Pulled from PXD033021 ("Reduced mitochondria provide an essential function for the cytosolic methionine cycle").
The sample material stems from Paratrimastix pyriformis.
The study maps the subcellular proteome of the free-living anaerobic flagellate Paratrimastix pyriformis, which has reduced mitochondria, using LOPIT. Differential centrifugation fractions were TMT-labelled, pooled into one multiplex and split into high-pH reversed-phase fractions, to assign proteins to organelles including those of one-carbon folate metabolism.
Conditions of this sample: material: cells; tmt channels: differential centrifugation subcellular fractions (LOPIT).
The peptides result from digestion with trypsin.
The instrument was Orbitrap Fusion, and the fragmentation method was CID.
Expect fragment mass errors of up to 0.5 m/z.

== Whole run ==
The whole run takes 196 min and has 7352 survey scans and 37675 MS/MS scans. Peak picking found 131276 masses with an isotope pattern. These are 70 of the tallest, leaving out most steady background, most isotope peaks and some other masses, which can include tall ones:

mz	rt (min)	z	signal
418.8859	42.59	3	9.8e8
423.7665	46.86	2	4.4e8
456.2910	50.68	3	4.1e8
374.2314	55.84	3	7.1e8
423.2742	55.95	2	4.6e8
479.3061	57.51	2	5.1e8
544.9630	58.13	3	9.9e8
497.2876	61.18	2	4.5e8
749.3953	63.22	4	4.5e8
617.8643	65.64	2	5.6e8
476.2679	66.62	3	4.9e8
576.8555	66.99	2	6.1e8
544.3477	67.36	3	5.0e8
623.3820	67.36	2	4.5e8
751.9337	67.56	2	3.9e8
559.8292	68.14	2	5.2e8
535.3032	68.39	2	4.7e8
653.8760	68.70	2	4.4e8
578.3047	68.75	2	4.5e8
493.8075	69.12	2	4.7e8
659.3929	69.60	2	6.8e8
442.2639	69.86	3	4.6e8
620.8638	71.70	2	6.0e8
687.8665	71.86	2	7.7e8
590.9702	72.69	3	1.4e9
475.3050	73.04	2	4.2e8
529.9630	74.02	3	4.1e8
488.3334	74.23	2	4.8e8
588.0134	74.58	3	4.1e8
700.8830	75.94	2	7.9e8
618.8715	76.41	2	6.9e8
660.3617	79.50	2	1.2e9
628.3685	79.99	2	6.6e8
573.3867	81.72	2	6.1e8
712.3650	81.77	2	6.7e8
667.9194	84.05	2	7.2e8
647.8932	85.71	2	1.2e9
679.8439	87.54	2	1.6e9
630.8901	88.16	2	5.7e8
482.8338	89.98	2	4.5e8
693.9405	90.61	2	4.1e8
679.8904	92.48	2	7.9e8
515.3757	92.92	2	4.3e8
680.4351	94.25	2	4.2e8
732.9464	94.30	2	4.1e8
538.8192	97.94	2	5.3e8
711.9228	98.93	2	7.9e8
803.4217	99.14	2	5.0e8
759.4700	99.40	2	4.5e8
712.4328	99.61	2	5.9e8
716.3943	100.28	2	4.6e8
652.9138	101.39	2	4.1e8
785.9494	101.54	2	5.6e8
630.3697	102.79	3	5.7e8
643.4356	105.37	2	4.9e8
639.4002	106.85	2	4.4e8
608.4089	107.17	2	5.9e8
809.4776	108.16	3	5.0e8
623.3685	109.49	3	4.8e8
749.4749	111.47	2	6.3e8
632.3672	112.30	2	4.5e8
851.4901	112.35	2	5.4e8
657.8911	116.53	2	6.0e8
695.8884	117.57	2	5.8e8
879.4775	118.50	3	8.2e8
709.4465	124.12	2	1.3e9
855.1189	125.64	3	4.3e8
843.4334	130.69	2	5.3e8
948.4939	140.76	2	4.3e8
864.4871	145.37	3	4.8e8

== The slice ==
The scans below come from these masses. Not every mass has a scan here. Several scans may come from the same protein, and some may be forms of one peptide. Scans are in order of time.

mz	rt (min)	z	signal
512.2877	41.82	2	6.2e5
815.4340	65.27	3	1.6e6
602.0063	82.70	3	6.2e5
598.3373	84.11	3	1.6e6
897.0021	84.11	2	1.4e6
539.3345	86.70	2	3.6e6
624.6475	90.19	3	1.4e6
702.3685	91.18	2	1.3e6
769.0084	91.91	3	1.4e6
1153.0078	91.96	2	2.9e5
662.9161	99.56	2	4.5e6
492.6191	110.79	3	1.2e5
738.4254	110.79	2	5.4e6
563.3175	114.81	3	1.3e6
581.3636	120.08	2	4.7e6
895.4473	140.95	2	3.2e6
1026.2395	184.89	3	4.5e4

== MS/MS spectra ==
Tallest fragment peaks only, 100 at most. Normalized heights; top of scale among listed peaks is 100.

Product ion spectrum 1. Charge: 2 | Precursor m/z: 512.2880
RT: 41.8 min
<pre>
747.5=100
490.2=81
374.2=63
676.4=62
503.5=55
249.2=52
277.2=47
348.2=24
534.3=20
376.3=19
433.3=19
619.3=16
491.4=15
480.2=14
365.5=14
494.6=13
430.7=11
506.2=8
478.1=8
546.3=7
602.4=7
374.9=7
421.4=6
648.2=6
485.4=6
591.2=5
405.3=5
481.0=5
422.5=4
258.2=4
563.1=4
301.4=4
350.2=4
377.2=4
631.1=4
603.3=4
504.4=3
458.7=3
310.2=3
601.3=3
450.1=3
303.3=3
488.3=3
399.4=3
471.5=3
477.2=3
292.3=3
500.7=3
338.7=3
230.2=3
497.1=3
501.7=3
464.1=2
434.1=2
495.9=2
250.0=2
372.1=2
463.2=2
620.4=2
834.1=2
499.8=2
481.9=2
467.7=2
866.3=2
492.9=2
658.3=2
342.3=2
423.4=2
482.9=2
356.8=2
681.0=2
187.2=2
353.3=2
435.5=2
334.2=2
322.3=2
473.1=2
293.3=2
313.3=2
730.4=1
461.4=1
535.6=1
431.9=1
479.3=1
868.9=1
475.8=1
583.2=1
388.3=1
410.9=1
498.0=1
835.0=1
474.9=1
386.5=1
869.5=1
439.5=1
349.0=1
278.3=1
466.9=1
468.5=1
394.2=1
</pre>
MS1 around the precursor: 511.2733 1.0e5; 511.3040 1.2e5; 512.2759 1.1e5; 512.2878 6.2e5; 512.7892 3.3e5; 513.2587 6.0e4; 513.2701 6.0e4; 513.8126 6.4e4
Peaks accounted for: no ion series assigned
Best hit: not identified

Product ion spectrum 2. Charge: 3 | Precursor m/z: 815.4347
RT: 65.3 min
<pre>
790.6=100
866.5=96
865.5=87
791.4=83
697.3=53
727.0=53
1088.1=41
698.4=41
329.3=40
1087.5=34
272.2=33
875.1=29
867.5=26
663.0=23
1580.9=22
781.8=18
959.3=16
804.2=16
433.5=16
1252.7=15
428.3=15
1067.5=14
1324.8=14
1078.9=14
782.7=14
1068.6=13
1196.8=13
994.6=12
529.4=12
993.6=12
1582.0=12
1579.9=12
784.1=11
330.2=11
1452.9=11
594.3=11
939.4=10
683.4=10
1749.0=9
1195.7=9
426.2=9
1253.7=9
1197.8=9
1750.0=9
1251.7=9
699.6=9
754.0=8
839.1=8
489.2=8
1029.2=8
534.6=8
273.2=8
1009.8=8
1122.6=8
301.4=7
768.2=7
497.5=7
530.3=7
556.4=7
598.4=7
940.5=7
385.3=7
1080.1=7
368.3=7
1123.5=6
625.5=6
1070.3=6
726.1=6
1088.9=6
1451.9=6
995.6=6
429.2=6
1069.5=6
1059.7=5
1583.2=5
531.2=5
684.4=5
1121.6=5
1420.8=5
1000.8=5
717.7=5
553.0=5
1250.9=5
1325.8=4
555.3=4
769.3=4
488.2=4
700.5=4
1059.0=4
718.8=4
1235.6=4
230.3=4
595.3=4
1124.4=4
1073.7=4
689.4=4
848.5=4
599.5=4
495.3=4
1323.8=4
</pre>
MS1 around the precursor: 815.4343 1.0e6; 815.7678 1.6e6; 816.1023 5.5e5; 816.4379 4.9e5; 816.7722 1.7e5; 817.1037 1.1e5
Peaks accounted for: 272.2 (y2) | 428.3 (y4) | 529.4 (y5) | 697.3 (y7) | 865.5 (y9) | 433.5 (y9++) | 993.6 (y10) | 497.5 (y10++) | 1121.6 (y11) | 625.5 (y12++) | 689.4 (y13++) | 329.3 (b1) | 426.2 (b2) | 555.3 (b3) | 683.4 (b4) | 939.4 (b6) | 1067.5 (b7) | 1195.7 (b8) | 1323.8 (b9) | 1579.9 (b11) | 790.6 (b11++) | 839.1 (b12++) | 1087.5 (b18++) | 848.5 (y9-NH3) | 429.2 (y4 M+1) | 684.4 (b4 M+1) | 940.5 (b6 M+1)
Best hit: [TMT6plex]-VPEQQQQQQQQPAPATGVPR (prob. 99%)
Source protein: Uncharacterized protein (PAPYR_2610, A0ABQ8UTS9)

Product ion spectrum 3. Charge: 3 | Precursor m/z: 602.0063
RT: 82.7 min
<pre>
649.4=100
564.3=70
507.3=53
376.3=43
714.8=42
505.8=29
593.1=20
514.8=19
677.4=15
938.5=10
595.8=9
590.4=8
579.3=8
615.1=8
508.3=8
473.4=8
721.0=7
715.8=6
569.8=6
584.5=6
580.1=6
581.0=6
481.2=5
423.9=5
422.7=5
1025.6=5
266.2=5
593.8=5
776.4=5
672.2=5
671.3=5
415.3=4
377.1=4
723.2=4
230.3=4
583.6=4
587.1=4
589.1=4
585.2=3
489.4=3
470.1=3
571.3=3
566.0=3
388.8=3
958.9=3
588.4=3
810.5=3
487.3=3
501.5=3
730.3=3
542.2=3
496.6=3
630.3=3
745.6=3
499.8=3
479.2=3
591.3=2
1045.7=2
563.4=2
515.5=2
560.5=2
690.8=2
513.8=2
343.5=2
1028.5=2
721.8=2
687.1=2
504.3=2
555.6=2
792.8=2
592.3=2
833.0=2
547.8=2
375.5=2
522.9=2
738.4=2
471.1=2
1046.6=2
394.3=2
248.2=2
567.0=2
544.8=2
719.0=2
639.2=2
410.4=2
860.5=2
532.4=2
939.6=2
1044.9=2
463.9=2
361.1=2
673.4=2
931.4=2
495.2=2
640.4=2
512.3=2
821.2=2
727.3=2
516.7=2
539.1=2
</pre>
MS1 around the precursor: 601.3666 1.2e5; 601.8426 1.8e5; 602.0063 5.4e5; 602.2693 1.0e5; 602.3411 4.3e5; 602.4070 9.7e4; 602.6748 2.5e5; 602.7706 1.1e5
Peaks accounted for: no ion series assigned
Best hit: not identified

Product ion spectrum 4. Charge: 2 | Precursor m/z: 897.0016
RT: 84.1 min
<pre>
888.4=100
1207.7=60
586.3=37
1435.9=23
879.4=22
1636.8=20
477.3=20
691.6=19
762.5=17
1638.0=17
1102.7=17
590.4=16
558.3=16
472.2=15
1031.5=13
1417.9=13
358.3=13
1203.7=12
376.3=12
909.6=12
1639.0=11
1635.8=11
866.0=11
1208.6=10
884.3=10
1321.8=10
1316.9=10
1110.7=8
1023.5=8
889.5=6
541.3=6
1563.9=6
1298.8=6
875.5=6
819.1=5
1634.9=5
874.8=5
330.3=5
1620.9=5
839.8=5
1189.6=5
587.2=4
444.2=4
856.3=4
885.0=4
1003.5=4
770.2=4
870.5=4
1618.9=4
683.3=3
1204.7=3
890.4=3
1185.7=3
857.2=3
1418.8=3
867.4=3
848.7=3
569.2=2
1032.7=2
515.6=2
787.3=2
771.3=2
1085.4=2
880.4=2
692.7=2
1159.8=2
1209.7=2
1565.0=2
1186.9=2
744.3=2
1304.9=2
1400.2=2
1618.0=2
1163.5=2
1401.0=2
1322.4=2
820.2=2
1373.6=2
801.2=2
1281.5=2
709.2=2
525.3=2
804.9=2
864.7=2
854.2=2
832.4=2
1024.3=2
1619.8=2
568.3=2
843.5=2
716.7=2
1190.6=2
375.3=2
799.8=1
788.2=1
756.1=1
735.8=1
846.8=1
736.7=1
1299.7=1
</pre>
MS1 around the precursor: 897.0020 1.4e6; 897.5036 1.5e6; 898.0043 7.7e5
Peaks accounted for: 376.3 (y1) | 477.3 (y2) | 590.4 (y3) | 691.6 (y4) | 762.5 (y5) | 909.6 (y6) | 1023.5 (y7) | 1110.7 (y8) | 1207.7 (y9) | 1321.8 (y10) | 1435.9 (y11) | 358.3 (b1) | 472.2 (b2) | 586.3 (b3) | 683.3 (b4) | 884.3 (b6) | 1031.5 (b7) | 1102.7 (b8) | 1203.7 (b9) | 1316.9 (b10) | 1189.6 (y9-H2O) | 569.2 (b3-NH3) | 867.4 (b6-NH3) | 1185.7 (b9-H2O) | 1298.8 (b10-H2O) | 330.3 (a1) | 444.2 (a2) | 558.3 (a3) | 1003.5 (a7) | 1417.9 (b11 or y11-H2O) | 888.4 (precursor-H2O++) | 587.2 (b3 M+1) | 692.7 (y4 M+1) | 1024.3 (y7 M+1) | 1032.7 (b7 M+1) | 1186.9 (b9-H2O M+1) | 1190.6 (y9-H2O M+1) | 1204.7 (b9 M+1) | 1208.6 (y9 M+1)
Best hit: [TMT6plex]-QNNPSNFATLTK[TMT6plex] (prob. 99%)
Source protein: Uncharacterized protein (PAPYR_1825, A0ABQ8URD0)

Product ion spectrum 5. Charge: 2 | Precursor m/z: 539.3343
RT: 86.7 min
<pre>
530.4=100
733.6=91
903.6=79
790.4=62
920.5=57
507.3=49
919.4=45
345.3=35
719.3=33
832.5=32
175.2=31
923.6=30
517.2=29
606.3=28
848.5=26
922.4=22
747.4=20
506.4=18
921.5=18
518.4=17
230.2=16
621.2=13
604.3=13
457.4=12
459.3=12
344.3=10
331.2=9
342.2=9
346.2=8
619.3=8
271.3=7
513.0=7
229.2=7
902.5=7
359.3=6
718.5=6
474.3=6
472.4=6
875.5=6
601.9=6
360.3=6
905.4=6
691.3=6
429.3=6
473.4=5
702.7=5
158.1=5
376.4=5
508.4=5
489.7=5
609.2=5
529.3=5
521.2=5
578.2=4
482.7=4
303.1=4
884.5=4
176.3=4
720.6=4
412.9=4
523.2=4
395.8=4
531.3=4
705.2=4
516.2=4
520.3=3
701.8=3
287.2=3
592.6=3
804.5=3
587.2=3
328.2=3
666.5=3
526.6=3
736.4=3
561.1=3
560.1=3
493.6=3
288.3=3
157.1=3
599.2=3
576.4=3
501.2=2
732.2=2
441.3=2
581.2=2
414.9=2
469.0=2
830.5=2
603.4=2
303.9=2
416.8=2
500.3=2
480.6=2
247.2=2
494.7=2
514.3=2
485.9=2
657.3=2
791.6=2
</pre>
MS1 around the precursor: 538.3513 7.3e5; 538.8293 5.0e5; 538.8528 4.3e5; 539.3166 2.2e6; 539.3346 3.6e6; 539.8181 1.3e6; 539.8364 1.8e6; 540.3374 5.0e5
Peaks accounted for: 175.2 (y1) | 359.3 (y3) | 619.3 (y5) | 747.4 (y6) | 331.2 (b1) | 459.3 (b2) | 606.3 (b3) | 719.3 (b4) | 790.4 (b5) | 903.6 (b6) | 158.1 (y1-NH3) | 342.2 (y3-NH3) | 441.3 (b2-H2O) | 530.4 (precursor-H2O++)
Best hit: [TMT6plex]-TQFIALR (prob. 99%)
Source protein: Uncharacterized protein (PAPYR_2102, A0ABQ8UQS8)

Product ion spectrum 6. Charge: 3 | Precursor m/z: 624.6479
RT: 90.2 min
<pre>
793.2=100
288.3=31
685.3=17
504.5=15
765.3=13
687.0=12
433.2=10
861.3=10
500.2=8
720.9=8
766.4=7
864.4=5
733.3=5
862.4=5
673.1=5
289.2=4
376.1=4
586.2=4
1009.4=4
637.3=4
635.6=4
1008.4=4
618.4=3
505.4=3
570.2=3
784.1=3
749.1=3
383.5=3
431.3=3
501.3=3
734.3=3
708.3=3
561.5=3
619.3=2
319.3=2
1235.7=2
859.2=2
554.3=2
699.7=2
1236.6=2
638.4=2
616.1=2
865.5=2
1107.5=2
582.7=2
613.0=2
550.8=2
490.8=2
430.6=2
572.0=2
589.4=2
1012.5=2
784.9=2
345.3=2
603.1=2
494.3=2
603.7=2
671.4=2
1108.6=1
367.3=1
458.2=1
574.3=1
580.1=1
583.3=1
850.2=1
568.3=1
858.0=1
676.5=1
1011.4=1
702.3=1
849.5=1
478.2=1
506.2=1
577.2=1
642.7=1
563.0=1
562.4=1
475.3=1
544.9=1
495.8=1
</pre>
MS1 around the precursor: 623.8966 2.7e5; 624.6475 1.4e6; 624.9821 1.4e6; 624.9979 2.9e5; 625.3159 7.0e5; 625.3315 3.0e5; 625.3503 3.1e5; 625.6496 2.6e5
Peaks accounted for: 288.3 (y2) | 500.2 (y4) | 637.3 (y5) | 319.3 (y5++) | 708.3 (y6) | 765.3 (y7) | 864.4 (y8) | 433.2 (y8++) | 570.2 (y10++) | 733.3 (b4) | 861.3 (b5) | 1008.4 (b6) | 554.3 (b7++) | 1235.7 (b9) | 687.0 (b10++) | 793.2 (b12++) | 501.3 (y4 M+1) | 734.3 (b4 M+1) | 766.4 (y7 M+1) | 862.4 (b5 M+1) | 865.5 (y8 M+1) | 1236.6 (b9 M+1)
Best hit: [TMT6plex]-DLC[Carbamidomethyl]DQFVGAHPDLR (prob. 99%)
Source protein: Uncharacterized protein (PAPYR_4684, A0ABQ8UPE0)

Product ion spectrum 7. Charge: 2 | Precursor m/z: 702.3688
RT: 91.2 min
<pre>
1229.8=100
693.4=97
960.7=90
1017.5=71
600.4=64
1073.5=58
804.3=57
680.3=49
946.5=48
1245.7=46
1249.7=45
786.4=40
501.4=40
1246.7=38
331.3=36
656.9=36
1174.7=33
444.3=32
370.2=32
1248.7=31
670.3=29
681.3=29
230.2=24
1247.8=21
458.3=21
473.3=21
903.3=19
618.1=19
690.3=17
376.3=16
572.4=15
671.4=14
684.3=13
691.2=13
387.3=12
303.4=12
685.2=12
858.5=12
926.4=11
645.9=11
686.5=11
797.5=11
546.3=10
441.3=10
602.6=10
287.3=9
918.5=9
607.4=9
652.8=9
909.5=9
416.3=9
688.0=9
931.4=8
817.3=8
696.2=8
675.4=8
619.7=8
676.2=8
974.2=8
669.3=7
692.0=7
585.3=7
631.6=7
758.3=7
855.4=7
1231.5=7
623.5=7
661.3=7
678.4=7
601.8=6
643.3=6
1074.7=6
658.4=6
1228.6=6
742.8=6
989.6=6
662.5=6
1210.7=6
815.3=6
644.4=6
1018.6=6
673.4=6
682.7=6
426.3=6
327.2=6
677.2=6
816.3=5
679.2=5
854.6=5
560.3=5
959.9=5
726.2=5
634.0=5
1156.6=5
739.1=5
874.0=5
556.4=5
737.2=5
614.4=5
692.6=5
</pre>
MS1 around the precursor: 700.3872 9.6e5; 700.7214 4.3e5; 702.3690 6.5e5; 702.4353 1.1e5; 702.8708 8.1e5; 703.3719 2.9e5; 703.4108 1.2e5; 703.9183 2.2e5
Peaks accounted for: 387.3 (y3) | 458.3 (y4) | 804.3 (y6) | 903.3 (y7) | 1073.5 (y9) | 331.3 (b1) | 444.3 (b2) | 501.4 (b3) | 600.4 (b4) | 786.4 (b5) | 946.5 (b6) | 1017.5 (b7) | 370.2 (y3-NH3) | 426.3 (b2-H2O) | 303.4 (a1) | 416.3 (a2) | 473.3 (a3) | 572.4 (a4) | 918.5 (a6) | 693.4 (precursor-H2O++) | 1018.6 (b7 M+1) | 1074.7 (y9 M+1)
Best hit: [TMT6plex]-TIGVWC[Carbamidomethyl]APDR (prob. 99%)
Source protein: Uncharacterized protein (PAPYR_2610, A0ABQ8UTS9)

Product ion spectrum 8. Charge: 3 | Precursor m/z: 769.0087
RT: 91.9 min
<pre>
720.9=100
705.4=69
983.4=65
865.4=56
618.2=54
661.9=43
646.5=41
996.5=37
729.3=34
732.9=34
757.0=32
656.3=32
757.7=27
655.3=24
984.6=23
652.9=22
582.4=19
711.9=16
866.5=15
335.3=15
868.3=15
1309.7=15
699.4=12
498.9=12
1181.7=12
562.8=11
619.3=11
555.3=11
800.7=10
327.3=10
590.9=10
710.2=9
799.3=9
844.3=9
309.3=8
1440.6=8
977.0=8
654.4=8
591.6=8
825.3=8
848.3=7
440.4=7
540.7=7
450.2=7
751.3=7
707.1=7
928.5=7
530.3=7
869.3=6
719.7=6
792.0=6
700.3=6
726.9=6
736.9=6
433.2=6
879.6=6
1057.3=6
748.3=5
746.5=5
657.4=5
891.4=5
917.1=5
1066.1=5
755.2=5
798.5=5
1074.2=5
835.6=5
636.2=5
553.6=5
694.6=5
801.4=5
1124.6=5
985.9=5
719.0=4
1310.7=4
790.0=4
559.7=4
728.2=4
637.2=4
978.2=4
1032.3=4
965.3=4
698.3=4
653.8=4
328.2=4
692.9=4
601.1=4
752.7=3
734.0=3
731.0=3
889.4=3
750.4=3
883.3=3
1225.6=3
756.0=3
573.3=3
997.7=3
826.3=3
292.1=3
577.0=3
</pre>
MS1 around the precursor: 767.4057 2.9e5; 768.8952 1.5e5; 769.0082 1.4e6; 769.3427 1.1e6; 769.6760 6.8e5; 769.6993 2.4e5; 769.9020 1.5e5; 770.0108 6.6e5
Peaks accounted for: 335.3 (y2) | 450.2 (y3) | 618.2 (y5) | 705.4 (y6) | 865.4 (y7) | 996.5 (y8) | 498.9 (y8++) | 1124.6 (y9) | 562.8 (y9++) | 1225.6 (y10) | 661.9 (y11++) | 825.3 (y14++) | 327.3 (b1) | 440.4 (b2) | 555.3 (b3) | 656.3 (b4) | 868.3 (b6) | 983.4 (b7) | 1181.7 (b9) | 1309.7 (b10) | 655.3 (b10++) | 1440.6 (b11) | 720.9 (b11++) | 800.7 (b12++) | 844.3 (b13++) | 652.9 (y11-H2O++) | 710.2 (y12-H2O++) | 582.4 (b9-H2O++) | 646.5 (b10-H2O++) | 711.9 (b11-H2O++) | 619.3 (y5 M+1) | 657.4 (b4 M+1) | 866.5 (y7 M+1) | 869.3 (b6 M+1) | 984.6 (b7 M+1) | 1310.7 (b10 M+1)
Best hit: [TMT6plex]-PIDTPDDPTQMC[Carbamidomethyl]SPADC[Carbamidomethyl]R (prob. 99%)
Source protein: Phosphatidylserine decarboxylase proenzyme 3 (PAPYR_10209, A0ABQ8UDQ2)

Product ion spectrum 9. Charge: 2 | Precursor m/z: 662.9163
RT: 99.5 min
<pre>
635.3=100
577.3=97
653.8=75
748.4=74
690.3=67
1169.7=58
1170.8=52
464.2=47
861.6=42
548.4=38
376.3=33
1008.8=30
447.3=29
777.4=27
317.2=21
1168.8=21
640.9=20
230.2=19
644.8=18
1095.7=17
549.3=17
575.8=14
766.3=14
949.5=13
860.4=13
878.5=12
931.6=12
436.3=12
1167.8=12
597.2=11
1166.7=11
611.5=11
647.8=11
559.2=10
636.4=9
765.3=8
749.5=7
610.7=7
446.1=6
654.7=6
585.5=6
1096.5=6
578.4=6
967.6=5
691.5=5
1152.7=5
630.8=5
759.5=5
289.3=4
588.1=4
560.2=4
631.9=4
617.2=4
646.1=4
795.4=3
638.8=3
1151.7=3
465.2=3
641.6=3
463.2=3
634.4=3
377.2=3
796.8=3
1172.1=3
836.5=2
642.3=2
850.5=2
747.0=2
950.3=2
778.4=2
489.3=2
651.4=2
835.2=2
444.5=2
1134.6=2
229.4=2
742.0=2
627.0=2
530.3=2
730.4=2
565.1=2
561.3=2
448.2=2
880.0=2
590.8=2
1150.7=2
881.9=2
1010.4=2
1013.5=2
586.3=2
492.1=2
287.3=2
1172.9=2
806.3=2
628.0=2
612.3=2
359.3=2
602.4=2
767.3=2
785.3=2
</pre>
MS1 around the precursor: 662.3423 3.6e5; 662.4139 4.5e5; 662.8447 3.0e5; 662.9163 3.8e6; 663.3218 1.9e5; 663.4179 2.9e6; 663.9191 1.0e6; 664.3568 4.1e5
Peaks accounted for: 376.3 (y1) | 447.3 (y2) | 548.4 (y3) | 635.3 (y4) | 748.4 (y5) | 861.6 (y6) | 1008.8 (y7) | 317.2 (b1) | 464.2 (b2) | 577.3 (b3) | 690.3 (b4) | 777.4 (b5) | 878.5 (b6) | 949.5 (b7) | 446.1 (b2-H2O) | 559.2 (b3-H2O) | 759.5 (b5-H2O) | 860.4 (b6-H2O) | 931.6 (b7-H2O) | 289.3 (a1) | 436.3 (a2) | 850.5 (a6) | 653.8 (precursor-H2O++) | 377.2 (y1 M+1) | 448.2 (y2 M+1) | 465.2 (b2 M+1) | 560.2 (b3-H2O M+1) | 578.4 (b3 M+1) | 636.4 (y4 M+1) | 691.5 (b4 M+1) | 778.4 (b5 M+1)
Best hit: [TMT6plex]-SFLLSTAK[TMT6plex] (prob. 99%)
Source protein: 3'-5' exoribonuclease (PAPYR_3936, A0ABQ8UKZ3)

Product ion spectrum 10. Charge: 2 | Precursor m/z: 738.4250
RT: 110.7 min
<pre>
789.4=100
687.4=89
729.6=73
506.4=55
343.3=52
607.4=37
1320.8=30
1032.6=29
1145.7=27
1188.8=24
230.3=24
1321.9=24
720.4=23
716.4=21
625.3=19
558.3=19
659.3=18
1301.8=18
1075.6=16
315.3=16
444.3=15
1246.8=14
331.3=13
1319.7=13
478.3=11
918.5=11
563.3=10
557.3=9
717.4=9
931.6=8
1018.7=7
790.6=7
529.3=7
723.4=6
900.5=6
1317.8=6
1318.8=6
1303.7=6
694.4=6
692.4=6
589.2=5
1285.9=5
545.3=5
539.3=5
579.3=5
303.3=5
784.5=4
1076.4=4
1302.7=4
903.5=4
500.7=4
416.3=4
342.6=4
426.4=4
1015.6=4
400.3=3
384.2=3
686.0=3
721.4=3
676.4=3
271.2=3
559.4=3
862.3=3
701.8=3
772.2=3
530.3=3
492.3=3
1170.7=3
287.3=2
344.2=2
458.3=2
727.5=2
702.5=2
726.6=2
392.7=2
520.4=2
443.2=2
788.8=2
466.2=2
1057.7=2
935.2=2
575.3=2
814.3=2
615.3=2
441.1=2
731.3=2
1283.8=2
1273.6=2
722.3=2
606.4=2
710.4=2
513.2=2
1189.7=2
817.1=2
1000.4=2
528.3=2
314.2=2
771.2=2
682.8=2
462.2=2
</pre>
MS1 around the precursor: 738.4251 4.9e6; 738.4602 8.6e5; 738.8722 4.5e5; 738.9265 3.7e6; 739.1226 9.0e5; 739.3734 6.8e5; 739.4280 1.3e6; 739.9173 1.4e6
Peaks accounted for: 458.3 (y4) | 789.4 (y7) | 918.5 (y8) | 1032.6 (y9) | 1145.7 (y10) | 331.3 (b1) | 444.3 (b2) | 558.3 (b3) | 687.4 (b4) | 784.5 (b5) | 931.6 (b6) | 1018.7 (b7) | 1075.6 (b8) | 1188.8 (b9) | 1301.8 (b10) | 271.2 (y2-NH3) | 900.5 (y8-H2O) | 1015.6 (y9-NH3) | 426.4 (b2-H2O) | 1057.7 (b8-H2O) | 1170.7 (b9-H2O) | 1283.8 (b10-H2O) | 303.3 (a1) | 416.3 (a2) | 729.6 (precursor-H2O++) | 559.4 (b3 M+1) | 790.6 (y7 M+1) | 1076.4 (b8 M+1) | 1189.7 (b9 M+1) | 1302.7 (b10 M+1)
Best hit: [TMT6plex]-TLNEPFSGIIR (prob. 99%)
Source protein: 3'-5' exoribonuclease (PAPYR_3936, A0ABQ8UKZ3)

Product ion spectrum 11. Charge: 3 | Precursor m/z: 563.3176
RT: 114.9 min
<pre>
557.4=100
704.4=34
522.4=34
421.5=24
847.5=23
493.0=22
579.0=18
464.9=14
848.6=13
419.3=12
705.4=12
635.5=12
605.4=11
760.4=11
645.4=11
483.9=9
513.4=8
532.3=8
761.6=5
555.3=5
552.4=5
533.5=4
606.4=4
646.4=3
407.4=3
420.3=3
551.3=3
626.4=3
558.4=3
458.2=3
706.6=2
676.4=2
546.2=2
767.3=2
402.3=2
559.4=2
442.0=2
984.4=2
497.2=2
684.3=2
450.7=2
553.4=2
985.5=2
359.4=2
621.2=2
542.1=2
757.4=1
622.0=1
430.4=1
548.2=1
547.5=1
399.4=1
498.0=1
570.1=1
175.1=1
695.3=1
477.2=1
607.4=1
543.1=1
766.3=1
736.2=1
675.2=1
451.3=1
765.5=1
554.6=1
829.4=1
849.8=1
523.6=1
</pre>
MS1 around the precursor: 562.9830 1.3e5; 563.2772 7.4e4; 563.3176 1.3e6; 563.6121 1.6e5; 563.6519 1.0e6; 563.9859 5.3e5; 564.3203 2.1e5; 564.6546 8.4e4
Peaks accounted for: 419.3 (y3) | 532.3 (y4) | 645.4 (y5) | 760.4 (y6) | 847.5 (y7) | 493.0 (y8++) | 458.2 (b2) | 605.4 (b3) | 704.4 (b4) | 421.5 (b5++) | 464.9 (b6++) | 522.4 (b7++) | 579.0 (b8++) | 635.5 (b9++) | 483.9 (y8-H2O++) | 513.4 (b7-H2O++) | 626.4 (b9-H2O++) | 676.4 (a4) | 557.4 (precursor-H2O+++) | 420.3 (y3 M+1) | 606.4 (b3 M+1) | 646.4 (y5 M+1) | 705.4 (b4 M+1) | 761.6 (y6 M+1) | 848.6 (y7 M+1)
Best hit: [TMT6plex]-EVFVHSDLLPFR (prob. 99%)
Source protein: Uncharacterized protein (PAPYR_2610, A0ABQ8UTS9)

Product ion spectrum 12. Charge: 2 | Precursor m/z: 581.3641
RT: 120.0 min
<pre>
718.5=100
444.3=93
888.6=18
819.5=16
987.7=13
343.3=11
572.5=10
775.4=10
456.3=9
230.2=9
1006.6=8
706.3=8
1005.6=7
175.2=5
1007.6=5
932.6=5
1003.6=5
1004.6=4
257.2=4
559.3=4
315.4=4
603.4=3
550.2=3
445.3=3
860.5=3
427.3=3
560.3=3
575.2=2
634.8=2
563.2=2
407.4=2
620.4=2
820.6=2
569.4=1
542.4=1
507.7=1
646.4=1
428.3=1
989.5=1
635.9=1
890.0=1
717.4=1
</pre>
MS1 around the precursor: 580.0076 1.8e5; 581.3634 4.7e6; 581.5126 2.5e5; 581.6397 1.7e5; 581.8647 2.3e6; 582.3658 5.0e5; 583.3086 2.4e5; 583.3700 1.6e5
Peaks accounted for: 175.2 (y1) | 444.3 (y4) | 559.3 (y5) | 706.3 (y6) | 819.5 (y7) | 343.3 (b1) | 456.3 (b2) | 603.4 (b3) | 718.5 (b4) | 775.4 (b5) | 888.6 (b6) | 987.7 (b7) | 257.2 (y2-NH3) | 427.3 (y4-NH3) | 315.4 (a1) | 860.5 (a6) | 572.5 (precursor-H2O++) | 445.3 (y4 M+1) | 820.6 (y7 M+1)
Best hit: [TMT6plex]-LIFDGIVR (prob. 99%)
Source protein: Uncharacterized protein (PAPYR_1825, A0ABQ8URD0)

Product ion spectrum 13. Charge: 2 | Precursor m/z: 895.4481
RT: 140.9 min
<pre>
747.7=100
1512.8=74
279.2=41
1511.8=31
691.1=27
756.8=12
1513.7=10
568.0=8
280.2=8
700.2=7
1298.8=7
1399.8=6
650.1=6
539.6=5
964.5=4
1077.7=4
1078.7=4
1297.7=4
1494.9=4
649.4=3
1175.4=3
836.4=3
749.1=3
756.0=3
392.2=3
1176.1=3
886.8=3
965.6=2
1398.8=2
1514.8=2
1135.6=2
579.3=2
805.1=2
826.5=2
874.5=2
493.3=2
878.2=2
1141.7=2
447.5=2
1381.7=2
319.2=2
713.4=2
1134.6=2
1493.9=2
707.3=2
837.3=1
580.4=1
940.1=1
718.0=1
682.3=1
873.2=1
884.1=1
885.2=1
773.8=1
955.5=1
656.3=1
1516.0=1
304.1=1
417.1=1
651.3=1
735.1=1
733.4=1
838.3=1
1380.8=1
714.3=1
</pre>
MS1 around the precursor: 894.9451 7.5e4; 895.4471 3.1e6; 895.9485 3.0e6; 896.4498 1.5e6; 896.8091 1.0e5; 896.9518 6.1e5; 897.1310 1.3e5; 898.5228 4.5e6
Peaks accounted for: no ion series assigned
Best hit: unknown

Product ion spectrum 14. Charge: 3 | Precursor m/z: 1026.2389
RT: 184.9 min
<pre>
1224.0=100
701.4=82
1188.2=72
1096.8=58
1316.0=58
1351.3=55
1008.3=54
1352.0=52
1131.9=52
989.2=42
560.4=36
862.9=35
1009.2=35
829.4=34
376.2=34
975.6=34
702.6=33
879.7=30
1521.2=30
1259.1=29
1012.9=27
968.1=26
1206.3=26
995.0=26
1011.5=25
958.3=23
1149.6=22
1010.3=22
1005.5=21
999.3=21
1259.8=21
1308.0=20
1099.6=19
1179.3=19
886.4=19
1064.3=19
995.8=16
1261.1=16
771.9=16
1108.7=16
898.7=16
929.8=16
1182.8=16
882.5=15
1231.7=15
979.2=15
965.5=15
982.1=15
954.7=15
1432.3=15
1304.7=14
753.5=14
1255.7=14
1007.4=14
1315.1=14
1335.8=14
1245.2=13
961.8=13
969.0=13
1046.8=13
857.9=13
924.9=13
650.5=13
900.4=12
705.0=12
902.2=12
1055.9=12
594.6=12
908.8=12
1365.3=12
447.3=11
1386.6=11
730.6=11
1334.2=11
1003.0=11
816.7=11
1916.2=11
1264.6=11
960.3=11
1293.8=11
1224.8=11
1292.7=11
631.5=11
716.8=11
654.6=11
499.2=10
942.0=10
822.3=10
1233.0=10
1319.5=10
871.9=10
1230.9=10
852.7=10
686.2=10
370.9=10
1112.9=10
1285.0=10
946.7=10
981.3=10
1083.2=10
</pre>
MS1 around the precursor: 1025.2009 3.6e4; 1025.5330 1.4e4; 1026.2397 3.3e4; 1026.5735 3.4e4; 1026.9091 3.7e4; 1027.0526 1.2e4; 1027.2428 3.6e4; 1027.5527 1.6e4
Peaks accounted for: 376.2 (y1) | 447.3 (y2) | 560.4 (y3) | 631.5 (y4) | 1231.7 (y21++) | 771.9 (b12++) | 900.4 (b15++) | 982.1 (b16++) | 1046.8 (b17++) | 1131.9 (b19++) | 1188.2 (b20++) | 1224.0 (b21++) | 1259.1 (b22++) | 1316.0 (b23++) | 1351.3 (b24++) | 879.7 (y15-H2O++) | 862.9 (b14-H2O++) | 1179.3 (b20-H2O++)
Best hit: [TMT6plex]-DGLTVM[Oxidation]QPLTQLAEGYEVALAAIAK[TMT6plex] (prob. 90%)
Source protein: Uncharacterized protein (PAPYR_3756, A0ABQ8UNK9)

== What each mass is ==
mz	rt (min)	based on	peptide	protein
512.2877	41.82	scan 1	no label	-
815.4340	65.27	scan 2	[TMT6plex]-VPEQQQQQQQQPAPATGVPR	Uncharacterized protein (A0ABQ8UTS9)
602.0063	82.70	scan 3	no label	-
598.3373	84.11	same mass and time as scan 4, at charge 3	[TMT6plex]-QNNPSNFATLTK[TMT6plex]	Uncharacterized protein (A0ABQ8URD0)
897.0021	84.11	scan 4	[TMT6plex]-QNNPSNFATLTK[TMT6plex]	Uncharacterized protein (A0ABQ8URD0)
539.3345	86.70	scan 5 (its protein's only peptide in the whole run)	[TMT6plex]-TQFIALR	Uncharacterized protein (A0ABQ8UQS8) (rests on one peptide)
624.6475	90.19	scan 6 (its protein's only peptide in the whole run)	[TMT6plex]-DLC[Carbamidomethyl]DQFVGAHPDLR	Uncharacterized protein (A0ABQ8UPE0) (rests on one peptide)
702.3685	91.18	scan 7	[TMT6plex]-TIGVWC[Carbamidomethyl]APDR	Uncharacterized protein (A0ABQ8UTS9)
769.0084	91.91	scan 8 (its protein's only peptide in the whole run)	[TMT6plex]-PIDTPDDPTQMC[Carbamidomethyl]SPADC[Carbamidomethyl]R	Phosphatidylserine decarboxylase proenzyme 3 (A0ABQ8UDQ2) (rests on one peptide)
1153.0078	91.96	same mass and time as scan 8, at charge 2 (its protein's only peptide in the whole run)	[TMT6plex]-PIDTPDDPTQMC[Carbamidomethyl]SPADC[Carbamidomethyl]R	Phosphatidylserine decarboxylase proenzyme 3 (A0ABQ8UDQ2) (rests on one peptide)
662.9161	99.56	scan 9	[TMT6plex]-SFLLSTAK[TMT6plex]	3'-5' exoribonuclease (A0ABQ8UKZ3)
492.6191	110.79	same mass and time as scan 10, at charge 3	[TMT6plex]-TLNEPFSGIIR	3'-5' exoribonuclease (A0ABQ8UKZ3)
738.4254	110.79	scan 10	[TMT6plex]-TLNEPFSGIIR	3'-5' exoribonuclease (A0ABQ8UKZ3)
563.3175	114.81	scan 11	[TMT6plex]-EVFVHSDLLPFR	Uncharacterized protein (A0ABQ8UTS9)
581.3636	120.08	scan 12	[TMT6plex]-LIFDGIVR	Uncharacterized protein (A0ABQ8URD0)
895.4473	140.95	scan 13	no label	-
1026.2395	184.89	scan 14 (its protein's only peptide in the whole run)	[TMT6plex]-DGLTVM[Oxidation]QPLTQLAEGYEVALAAIAK[TMT6plex]	Uncharacterized protein (A0ABQ8UNK9) (rests on one peptide)

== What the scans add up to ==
- Scans 2, 7 and 11: 3 peptides of Uncharacterized protein (PAPYR_2610, A0ABQ8UTS9). These scans cover residues 1735-1746, 1768-1787 and 2366-2375 of its 2444 residues.
- Scans 4 and 12: 2 peptides of Uncharacterized protein (PAPYR_1825, A0ABQ8URD0). These scans cover residues 60-71 and 343-350 of its 765 residues.
- Scans 9 and 10: 2 peptides of 3'-5' exoribonuclease (PAPYR_3936, A0ABQ8UKZ3). These scans cover residues 98-108 and 144-151 of its 191 residues.